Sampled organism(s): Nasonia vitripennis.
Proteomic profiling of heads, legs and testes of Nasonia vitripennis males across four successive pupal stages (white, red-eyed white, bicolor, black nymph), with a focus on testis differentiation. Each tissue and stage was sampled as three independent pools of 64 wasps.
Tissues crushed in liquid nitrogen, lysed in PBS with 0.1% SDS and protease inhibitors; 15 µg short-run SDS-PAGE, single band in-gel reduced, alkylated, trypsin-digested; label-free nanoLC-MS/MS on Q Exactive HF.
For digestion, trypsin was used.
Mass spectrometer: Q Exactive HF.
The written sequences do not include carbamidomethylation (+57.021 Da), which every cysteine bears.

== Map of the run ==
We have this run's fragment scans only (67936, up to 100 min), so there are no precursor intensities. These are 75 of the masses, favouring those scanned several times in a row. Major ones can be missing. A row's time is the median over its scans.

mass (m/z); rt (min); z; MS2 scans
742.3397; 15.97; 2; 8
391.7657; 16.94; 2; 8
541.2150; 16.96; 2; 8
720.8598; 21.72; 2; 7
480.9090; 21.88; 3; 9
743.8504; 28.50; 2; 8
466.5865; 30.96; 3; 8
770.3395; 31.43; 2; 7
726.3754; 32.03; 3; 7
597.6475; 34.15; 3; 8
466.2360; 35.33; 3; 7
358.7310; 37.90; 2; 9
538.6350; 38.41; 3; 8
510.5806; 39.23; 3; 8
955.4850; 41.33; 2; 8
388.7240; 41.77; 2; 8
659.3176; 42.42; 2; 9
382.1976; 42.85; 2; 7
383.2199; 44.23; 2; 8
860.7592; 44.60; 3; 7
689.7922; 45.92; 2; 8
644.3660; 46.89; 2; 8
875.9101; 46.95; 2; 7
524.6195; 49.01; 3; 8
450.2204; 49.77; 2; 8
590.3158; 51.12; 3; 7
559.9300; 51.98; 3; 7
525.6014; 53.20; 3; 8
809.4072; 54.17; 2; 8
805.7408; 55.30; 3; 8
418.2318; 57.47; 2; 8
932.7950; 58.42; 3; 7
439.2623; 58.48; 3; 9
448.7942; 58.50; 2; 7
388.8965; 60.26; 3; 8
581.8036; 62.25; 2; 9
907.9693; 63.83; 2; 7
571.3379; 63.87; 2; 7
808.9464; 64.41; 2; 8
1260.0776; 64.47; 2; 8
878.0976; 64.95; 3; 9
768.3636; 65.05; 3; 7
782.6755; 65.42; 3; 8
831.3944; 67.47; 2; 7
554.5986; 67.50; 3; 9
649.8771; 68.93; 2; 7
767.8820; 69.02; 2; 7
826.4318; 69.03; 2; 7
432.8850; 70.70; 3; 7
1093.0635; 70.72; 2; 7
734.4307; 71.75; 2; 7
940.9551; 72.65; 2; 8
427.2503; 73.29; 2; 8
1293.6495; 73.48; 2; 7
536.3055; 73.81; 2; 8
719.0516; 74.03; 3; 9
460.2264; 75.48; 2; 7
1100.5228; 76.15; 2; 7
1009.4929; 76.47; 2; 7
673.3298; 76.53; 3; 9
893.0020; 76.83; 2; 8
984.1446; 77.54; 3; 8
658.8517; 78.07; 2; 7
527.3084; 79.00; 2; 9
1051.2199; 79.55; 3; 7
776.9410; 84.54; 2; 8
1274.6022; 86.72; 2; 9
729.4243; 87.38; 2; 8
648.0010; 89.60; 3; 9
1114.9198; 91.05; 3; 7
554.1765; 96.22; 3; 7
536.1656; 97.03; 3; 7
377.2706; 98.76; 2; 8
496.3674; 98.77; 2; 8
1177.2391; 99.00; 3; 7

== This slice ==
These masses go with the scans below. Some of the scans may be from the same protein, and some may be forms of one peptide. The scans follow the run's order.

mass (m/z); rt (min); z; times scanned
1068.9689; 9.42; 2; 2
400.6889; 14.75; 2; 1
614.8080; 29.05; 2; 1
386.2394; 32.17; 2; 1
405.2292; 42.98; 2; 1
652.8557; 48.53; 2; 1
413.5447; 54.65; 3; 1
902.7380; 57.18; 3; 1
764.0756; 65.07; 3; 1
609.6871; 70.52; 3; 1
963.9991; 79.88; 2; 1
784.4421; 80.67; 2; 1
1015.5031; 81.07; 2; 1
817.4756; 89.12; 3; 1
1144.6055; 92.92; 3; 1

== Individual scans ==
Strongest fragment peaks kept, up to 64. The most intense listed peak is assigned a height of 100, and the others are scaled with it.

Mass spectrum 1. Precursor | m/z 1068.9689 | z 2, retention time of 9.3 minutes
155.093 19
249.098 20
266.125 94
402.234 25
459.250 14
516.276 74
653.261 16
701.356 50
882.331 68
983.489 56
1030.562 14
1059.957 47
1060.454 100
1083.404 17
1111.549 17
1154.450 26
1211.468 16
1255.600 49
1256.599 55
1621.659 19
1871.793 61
Identified fragments:
402.23 y4
459.25 y5
516.28 y6
701.36 y8
983.49 y11
1111.55 y13
1255.60 y15
1871.79 y22
266.13 b2
653.26 b7
882.33 b9
1083.40 b12
1154.45 b13
1211.47 b14
1621.66 b18
249.10 b2-17
1059.96 parent-18^2
1060.45 parent-17^2
1256.60 y15+i
Interpretation: HQSGGGENDGSGAGPQGQGGPASK
Match confidence: 90%
From: Striatin N-terminal domain-containing protein (A0A7M7LUL4)

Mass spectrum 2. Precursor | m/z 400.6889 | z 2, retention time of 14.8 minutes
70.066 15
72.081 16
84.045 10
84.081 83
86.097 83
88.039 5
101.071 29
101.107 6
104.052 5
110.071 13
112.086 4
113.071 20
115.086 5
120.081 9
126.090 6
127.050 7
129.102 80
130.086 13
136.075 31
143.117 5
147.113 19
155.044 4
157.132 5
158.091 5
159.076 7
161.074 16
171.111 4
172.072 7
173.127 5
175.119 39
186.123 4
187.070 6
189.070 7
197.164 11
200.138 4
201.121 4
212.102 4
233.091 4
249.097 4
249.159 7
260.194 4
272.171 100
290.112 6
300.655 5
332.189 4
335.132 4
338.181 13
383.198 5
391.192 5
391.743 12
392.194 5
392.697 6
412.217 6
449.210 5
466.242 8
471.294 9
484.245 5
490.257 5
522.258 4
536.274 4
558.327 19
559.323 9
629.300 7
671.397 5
Identified fragments:
175.12 y1
272.17 y2
484.25 y4
189.07 b2
158.09 y1-17
466.24 y4-18
161.07 a2
70.07 imm(P)
84.05 imm(Q-17)
88.04 imm(D)
101.07 imm(Q)
104.05 imm(M)
112.09 imm(R-17)
Interpretation: GMQPDPR
Match confidence: 95%
From: Striatin N-terminal domain-containing protein (A0A7M7LUL4)

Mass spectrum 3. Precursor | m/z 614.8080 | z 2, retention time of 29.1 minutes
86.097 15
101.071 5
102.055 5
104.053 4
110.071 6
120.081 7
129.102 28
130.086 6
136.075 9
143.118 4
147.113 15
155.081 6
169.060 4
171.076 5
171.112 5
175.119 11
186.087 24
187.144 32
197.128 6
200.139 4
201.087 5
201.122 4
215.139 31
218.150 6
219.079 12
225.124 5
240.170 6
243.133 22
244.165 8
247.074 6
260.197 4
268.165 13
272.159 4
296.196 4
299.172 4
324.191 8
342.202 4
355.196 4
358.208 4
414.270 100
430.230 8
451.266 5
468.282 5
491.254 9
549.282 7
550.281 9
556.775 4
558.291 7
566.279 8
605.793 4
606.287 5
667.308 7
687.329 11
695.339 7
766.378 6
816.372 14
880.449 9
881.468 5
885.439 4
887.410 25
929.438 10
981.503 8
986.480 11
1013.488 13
Identified fragments:
147.11 y1
244.17 y2
358.21 y3
558.29 y5
687.33 y6
816.37 y7
887.41 y8
986.48 y9
550.28 y10^2
243.13 b2
342.20 b3
129.10 y1-18
130.09 y1-17
225.12 b2-18
324.19 b3-18
102.06 a1
215.14 a2
606.29 parent-17^2
86.10 imm(L/I)
Interpretation: ELVAEEAENPK
Match confidence: 90%
From: Talin-1 (A0A7M7H5R8)
Apparently also in the isolation window: GQIYVTTTGCK (2+, m/z 614.31): b2 186.09, b3 299.17, y6 667.31, y7 766.38, y8 929.44

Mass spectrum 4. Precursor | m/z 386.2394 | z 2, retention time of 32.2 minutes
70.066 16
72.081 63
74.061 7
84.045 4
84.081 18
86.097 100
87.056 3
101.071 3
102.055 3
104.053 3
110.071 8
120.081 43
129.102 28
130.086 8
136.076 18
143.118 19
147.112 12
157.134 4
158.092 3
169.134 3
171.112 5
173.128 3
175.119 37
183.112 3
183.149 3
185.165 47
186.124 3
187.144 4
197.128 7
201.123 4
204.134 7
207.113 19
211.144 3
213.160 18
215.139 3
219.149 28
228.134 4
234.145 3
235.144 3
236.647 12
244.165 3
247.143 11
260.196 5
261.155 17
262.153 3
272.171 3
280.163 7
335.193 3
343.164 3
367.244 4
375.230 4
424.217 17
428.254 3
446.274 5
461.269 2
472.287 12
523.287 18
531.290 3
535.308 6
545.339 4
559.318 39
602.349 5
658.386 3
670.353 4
Identified fragments:
175.12 y1
262.15 y2
375.23 y3
472.29 y4
236.65 y4^2
559.32 y5
280.16 y5^2
658.39 y6
213.16 b2
158.09 y1-17
228.13 y4-17^2
185.17 a2
173.13 internal-IS-28
183.11 internal-IS-18
183.15 internal-PI-28
201.12 internal-IS
211.14 internal-PI
70.07 imm(P)
72.08 imm(V)
86.10 imm(L/I)
Interpretation: LVSPISR
Match confidence: 99%
From: Vitellogenin domain-containing protein (A0A7M7G6M5)
Apparently also in the isolation window: VFVYGGK (2+, m/z 385.22): y1 147.11, y2 204.13, b2 247.14, y3 261.16, y4 424.22, y5 523.29, y6 670.35

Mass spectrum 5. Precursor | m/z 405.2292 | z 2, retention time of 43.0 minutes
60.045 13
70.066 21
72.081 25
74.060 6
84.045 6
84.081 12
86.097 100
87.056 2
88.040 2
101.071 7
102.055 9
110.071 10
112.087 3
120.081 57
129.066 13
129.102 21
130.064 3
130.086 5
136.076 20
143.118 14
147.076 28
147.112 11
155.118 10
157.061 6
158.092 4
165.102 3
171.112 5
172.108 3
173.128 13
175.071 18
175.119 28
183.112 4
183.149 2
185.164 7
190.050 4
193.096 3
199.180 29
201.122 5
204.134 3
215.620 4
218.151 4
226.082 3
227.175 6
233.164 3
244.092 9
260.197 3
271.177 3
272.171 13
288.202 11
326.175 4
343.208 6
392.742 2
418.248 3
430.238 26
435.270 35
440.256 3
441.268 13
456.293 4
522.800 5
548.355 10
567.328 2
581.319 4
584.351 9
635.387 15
Identified fragments:
175.12 y1
288.20 y2
435.27 y3
548.36 y4
635.39 y5
175.07 b2
158.09 y1-17
271.18 y2-17
418.25 y3-17
157.06 b2-18
244.09 b3-18
60.05 a1
147.08 a2
173.13 internal-SI-28
183.11 internal-SI-18
201.12 internal-SI
86.10 imm(L/I)
112.09 imm(R-17)
120.08 imm(F)
Interpretation: SSSIFLR
Match confidence: 99%
From: Vitellogenin domain-containing protein (A0A7M7G6M5)

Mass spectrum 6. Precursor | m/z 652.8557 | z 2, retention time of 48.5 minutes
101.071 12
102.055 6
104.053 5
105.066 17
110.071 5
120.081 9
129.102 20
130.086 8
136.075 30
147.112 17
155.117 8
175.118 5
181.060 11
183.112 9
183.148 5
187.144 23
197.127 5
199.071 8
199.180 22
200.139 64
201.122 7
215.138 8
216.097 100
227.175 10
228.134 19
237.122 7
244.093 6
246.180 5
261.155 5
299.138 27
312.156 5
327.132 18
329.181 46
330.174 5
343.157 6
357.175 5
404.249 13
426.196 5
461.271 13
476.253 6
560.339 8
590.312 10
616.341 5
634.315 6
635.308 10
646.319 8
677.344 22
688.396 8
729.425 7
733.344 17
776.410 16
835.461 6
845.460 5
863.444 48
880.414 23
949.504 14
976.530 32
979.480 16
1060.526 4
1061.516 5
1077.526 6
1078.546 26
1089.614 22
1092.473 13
Identified fragments:
147.11 y1
246.18 y2
404.25 y4
590.31 y6
677.34 y7
776.41 y8
863.44 y9
976.53 y10
1089.61 y11
216.10 b2
329.18 b3
129.10 y1-18
130.09 y1-17
330.17 y7-18^2
199.07 b2-17
312.16 b3-17
244.09 internal-ADG
101.07 imm(Q)
Interpretation: SQLLSVSADGTVK
Match confidence: 99%
From: Striatin N-terminal domain-containing protein (A0A7M7LUL4)
Apparently also in the isolation window: NIENFQVTNVK (2+, m/z 653.35): b2 228.13, b3 357.18, y4 461.27, y5 560.34, y6 688.40, y7 835.46, y8 949.50, y9 1078.55

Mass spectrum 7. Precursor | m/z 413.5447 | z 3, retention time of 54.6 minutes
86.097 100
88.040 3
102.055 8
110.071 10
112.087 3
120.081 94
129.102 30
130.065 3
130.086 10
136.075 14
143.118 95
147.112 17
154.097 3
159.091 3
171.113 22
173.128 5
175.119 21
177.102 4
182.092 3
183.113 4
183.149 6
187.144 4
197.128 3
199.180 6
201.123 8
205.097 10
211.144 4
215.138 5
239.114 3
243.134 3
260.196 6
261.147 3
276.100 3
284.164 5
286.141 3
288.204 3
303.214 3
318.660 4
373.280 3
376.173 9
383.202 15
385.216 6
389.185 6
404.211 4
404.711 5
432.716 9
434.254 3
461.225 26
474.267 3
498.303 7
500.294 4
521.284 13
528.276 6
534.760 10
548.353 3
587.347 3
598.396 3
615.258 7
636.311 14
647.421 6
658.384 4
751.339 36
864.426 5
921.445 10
Identified fragments:
175.12 y1
303.21 y2
434.25 y3
521.28 y4
261.15 y4^2
636.31 y5
318.66 y5^2
751.34 y6
376.17 y6^2
864.43 y7
432.72 y7^2
921.45 y8
461.23 y8^2
534.76 y9^2
171.11 b2
143.12 a2
177.10 internal-FG-28
205.10 internal-FG
286.14 internal-GID
86.10 imm(L/I)
88.04 imm(D)
112.09 imm(R-17)
120.08 imm(F)
Interpretation: GLFGIDDSMKR
Match confidence: 99%
From: Vitellogenin domain-containing protein (A0A7M7G6M5)

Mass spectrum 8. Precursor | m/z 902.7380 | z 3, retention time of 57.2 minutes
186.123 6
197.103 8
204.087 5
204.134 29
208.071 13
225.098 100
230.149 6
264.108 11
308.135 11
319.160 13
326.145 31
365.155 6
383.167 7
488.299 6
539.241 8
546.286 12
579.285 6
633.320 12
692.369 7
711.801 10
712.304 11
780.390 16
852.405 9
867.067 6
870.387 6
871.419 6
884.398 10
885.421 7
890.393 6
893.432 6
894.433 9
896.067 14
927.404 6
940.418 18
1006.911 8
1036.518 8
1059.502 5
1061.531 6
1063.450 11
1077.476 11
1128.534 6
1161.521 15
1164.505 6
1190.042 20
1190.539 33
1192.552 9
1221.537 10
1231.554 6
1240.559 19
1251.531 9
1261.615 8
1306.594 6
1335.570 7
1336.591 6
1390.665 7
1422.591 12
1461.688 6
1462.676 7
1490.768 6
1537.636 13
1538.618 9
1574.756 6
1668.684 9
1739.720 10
Identified fragments:
204.13 y2
319.16 y3
546.29 y6
633.32 y7
780.39 y8
940.42 y9
1077.48 y10
539.24 y10^2
1164.51 y11
1221.54 y12
1335.57 y13
1422.59 y14
711.80 y14^2
1537.64 y15
1668.68 y16
1739.72 y17
1006.91 y19^2
1063.45 y20^2
1161.52 y22^2
1190.04 y23^2
1240.56 y24^2
225.10 b2
326.15 b3
383.17 b4
579.29 b6
692.37 b7
852.41 b8
1036.52 b10
186.12 y2-18
1231.55 y24-18^2
308.14 b3-18
365.16 b4-18
197.10 a2
896.07 parent-18^3
712.30 y14^2+i
1190.54 y23^2+i
Interpretation: SHTGPVLCLAMDSNGSHCFSGGLDGK as its M+2 isotope
Match confidence: 99%
From: Striatin N-terminal domain-containing protein (A0A7M7LUL4)

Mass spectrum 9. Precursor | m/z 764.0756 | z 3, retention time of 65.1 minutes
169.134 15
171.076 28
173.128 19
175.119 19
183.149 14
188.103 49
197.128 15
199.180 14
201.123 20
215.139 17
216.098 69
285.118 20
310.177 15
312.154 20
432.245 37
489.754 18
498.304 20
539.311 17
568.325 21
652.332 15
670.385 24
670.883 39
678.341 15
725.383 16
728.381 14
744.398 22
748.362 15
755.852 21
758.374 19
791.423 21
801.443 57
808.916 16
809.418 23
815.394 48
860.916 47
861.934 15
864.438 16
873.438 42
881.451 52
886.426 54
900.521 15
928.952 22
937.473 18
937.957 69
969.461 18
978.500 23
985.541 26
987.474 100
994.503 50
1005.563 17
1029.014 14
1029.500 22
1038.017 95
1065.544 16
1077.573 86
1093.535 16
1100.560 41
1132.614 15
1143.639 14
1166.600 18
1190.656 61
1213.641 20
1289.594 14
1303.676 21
Identified fragments:
498.30 y4
815.39 y7
886.43 y8
987.47 y9
1100.56 y10
1213.64 y11
568.33 b5
881.45 b8
978.50 b9
489.75 b9^2
1077.57 b10
1190.66 b11
969.46 y9-18
312.15 internal-DPV
Interpretation: ALVFHPTDPVLITASDDHTLK
Match confidence: 90%
From: Striatin N-terminal domain-containing protein (A0A7M7LUL4)

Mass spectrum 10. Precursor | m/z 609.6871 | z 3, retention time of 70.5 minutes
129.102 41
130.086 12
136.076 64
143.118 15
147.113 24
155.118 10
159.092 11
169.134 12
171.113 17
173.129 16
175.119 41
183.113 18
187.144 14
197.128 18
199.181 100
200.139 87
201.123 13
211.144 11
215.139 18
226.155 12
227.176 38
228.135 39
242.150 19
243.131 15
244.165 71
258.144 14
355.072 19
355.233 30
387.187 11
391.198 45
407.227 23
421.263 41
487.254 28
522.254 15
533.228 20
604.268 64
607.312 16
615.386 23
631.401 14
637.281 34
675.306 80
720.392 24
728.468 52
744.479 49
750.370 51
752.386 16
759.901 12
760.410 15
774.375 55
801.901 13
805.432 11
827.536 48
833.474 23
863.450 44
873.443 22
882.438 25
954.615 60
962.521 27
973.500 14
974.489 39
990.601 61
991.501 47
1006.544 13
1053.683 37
Identified fragments:
175.12 y1
533.23 y4
604.27 y5
675.31 y6
774.38 y7
873.44 y8
744.48 b7
954.62 b9
1053.68 b10
242.15 internal-VAA
Interpretation: LVAHPILPLVVAANEDR
Match confidence: 99%
From: Striatin N-terminal domain-containing protein (A0A7M7LUL4)
Apparently also in the isolation window: SGLELLEAYPK (2+, m/z 610.33): y1 147.11, y2 244.17, b3 258.14, b4 387.19, y3 407.23, y5 607.31, y6 720.39, y7 833.47, y8 962.52

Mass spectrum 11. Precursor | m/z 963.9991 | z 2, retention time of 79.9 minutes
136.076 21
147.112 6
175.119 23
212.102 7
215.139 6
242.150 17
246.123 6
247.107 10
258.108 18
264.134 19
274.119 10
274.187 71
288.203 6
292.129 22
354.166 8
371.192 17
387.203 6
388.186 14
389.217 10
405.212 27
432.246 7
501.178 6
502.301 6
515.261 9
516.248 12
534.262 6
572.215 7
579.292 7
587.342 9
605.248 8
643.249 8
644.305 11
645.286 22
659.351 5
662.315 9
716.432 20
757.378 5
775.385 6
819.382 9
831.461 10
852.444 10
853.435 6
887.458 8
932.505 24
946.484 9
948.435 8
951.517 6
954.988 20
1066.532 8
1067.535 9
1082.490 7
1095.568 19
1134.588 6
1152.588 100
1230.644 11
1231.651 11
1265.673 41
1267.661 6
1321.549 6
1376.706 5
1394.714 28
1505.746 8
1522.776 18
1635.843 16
Identified fragments:
175.12 y1
274.19 y2
389.22 y3
502.30 y4
716.43 y6
831.46 y7
932.51 y8
1095.57 y9
1152.59 y10
1265.67 y11
1394.71 y12
1522.78 y13
1635.84 y14
292.13 b2
405.21 b3
662.32 b5
1134.59 y10-18
1376.71 y12-18
1505.75 y13-17
274.12 b2-18
387.20 b3-18
388.19 b3-17
515.26 b4-18
516.25 b4-17
644.31 b5-18
645.29 b5-17
264.13 a2
954.99 parent-18^2
215.14 internal-TI
242.15 internal-LQ
258.11 internal-QE
371.19 internal-LQE
136.08 imm(Y)
Interpretation: QYLQEIGYTDTIIDVR
Match confidence: 90%
From: Striatin N-terminal domain-containing protein (A0A7M7LUL4)

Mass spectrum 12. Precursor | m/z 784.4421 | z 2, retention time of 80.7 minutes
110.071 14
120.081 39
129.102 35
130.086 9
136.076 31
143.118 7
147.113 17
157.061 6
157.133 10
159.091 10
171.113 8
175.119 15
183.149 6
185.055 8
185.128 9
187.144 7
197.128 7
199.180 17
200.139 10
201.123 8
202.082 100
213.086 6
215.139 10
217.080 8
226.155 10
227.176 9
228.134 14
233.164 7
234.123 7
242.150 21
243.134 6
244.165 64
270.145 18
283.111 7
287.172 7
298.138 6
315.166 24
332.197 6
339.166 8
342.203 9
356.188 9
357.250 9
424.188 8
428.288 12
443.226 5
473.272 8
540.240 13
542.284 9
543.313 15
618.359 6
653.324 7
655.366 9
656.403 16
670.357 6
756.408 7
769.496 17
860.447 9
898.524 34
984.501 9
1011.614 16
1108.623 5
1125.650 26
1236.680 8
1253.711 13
Identified fragments:
147.11 y1
244.17 y2
357.25 y3
428.29 y4
543.31 y5
656.40 y6
898.52 y8
1011.61 y9
1125.65 y10
1253.71 y11
202.08 b2
315.17 b3
443.23 b4
670.36 b6
129.10 y1-18
130.09 y1-17
226.16 y2-18
1108.62 y10-17
1236.68 y11-17
618.36 y11-18^2
185.06 b2-17
298.14 b3-17
540.24 b5-17
653.32 b6-17
287.17 a3
157.13 internal-AL-28
185.13 internal-AL
199.18 internal-LL-28
200.14 internal-NI-28
215.14 internal-LE-28
227.18 internal-LL
228.13 internal-NI
242.15 internal-IQ
243.13 internal-LE
342.20 internal-LLD
Interpretation: SNIQNLELLDALPK
Match confidence: 99%
From: Vitellogenin domain-containing protein (A0A7M7G6M5)

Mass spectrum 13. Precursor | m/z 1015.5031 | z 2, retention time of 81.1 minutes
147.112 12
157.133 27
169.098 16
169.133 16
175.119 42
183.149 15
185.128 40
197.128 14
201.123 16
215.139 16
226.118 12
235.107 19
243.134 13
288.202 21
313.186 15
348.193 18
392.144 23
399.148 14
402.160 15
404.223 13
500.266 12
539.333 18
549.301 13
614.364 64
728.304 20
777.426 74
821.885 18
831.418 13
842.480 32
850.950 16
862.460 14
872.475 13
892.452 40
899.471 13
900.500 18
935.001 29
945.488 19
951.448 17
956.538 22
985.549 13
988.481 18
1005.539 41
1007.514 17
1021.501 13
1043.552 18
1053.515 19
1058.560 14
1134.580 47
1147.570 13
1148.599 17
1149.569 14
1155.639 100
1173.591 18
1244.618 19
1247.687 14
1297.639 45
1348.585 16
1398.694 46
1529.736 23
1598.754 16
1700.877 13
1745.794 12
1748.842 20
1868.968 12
Identified fragments:
175.12 y1
404.22 y3
614.36 y5
777.43 y6
892.45 y7
1005.54 y8
1134.58 y9
1297.64 y10
1398.69 y11
1529.74 y12
1745.79 y14
185.13 b2
500.27 b5
157.13 a2
Interpretation: ALVDTMTYEIDYPITQR as its M+1 isotope
Match confidence: 99%
From: Vitellogenin domain-containing protein (A0A7M7G6M5)

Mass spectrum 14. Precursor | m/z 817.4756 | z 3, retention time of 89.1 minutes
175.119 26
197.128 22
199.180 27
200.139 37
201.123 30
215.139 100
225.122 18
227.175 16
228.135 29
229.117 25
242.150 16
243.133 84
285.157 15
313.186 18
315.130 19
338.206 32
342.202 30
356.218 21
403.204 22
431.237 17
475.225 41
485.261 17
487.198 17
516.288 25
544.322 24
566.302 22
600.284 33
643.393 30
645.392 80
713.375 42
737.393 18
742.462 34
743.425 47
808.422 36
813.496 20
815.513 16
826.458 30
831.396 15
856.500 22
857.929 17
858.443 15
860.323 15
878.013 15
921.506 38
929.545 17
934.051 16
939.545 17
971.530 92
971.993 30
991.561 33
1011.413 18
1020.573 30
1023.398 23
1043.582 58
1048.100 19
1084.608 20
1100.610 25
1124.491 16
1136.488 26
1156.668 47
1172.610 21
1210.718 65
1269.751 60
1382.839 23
Identified fragments:
645.39 y6
929.55 y9
1043.58 y10
1156.67 y11
1269.75 y12
1382.84 y13
934.05 y17^2
991.56 y18^2
1048.10 y19^2
243.13 b2
356.22 b3
826.46 b7
225.12 b2-18
338.21 b3-18
215.14 a2
285.16 internal-NGL
342.20 internal-LLD
485.26 internal-LEEL
Interpretation: ELLLDLEELILINNGLPSSVKK
Match confidence: 99%
From: Vitellogenin domain-containing protein (A0A7M7G6M5)

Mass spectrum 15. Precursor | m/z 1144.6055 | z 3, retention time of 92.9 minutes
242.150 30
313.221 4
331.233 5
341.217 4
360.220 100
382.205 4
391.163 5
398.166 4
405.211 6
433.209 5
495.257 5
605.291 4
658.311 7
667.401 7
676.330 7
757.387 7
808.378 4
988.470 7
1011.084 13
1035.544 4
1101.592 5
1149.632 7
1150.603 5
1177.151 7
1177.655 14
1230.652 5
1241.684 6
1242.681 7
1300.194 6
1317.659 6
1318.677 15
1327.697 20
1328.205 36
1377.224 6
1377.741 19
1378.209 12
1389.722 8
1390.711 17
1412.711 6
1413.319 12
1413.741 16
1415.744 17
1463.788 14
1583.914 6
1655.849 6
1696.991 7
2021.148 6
Identified fragments: nothing assigned
Interpretation: unassigned

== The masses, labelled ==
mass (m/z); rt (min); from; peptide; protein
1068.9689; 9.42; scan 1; HQSGGGENDGSGAGPQGQGGPASK; Striatin N-terminal domain-containing protein (A0A7M7LUL4)
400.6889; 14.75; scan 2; GMQPDPR; Striatin N-terminal domain-containing protein (A0A7M7LUL4)
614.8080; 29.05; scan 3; ELVAEEAENPK; Talin-1 (A0A7M7H5R8)
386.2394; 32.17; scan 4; LVSPISR; Vitellogenin domain-containing protein (A0A7M7G6M5)
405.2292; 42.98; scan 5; SSSIFLR; Vitellogenin domain-containing protein (A0A7M7G6M5)
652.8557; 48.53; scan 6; SQLLSVSADGTVK; Striatin N-terminal domain-containing protein (A0A7M7LUL4)
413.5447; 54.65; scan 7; GLFGIDDSMKR; Vitellogenin domain-containing protein (A0A7M7G6M5)
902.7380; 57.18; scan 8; SHTGPVLCLAMDSNGSHCFSGGLDGK as its M+2 isotope; Striatin N-terminal domain-containing protein (A0A7M7LUL4)
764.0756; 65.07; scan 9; ALVFHPTDPVLITASDDHTLK; Striatin N-terminal domain-containing protein (A0A7M7LUL4)
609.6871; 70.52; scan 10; LVAHPILPLVVAANEDR; Striatin N-terminal domain-containing protein (A0A7M7LUL4)
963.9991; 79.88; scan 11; QYLQEIGYTDTIIDVR; Striatin N-terminal domain-containing protein (A0A7M7LUL4)
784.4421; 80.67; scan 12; SNIQNLELLDALPK; Vitellogenin domain-containing protein (A0A7M7G6M5)
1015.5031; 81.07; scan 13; ALVDTMTYEIDYPITQR as its M+1 isotope; Vitellogenin domain-containing protein (A0A7M7G6M5)
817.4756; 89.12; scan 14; ELLLDLEELILINNGLPSSVKK; Vitellogenin domain-containing protein (A0A7M7G6M5)
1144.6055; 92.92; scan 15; unassigned; -

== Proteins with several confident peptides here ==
- Scans 1, 2, 6, 8, 9, 10 and 11: 7 peptides of Striatin N-terminal domain-containing protein (A0A7M7LUL4). These scans cover residues 52-75, 206-221, 378-384, 441-461, 487-512, 555-567 and 635-651 of its 745 residues.
- Scans 4, 5, 7, 12, 13 and 14: 6 peptides of Vitellogenin domain-containing protein (A0A7M7G6M5). These scans cover residues 416-422, 452-473, 633-646, 995-1005 and 1249-1272 of its 1448 residues.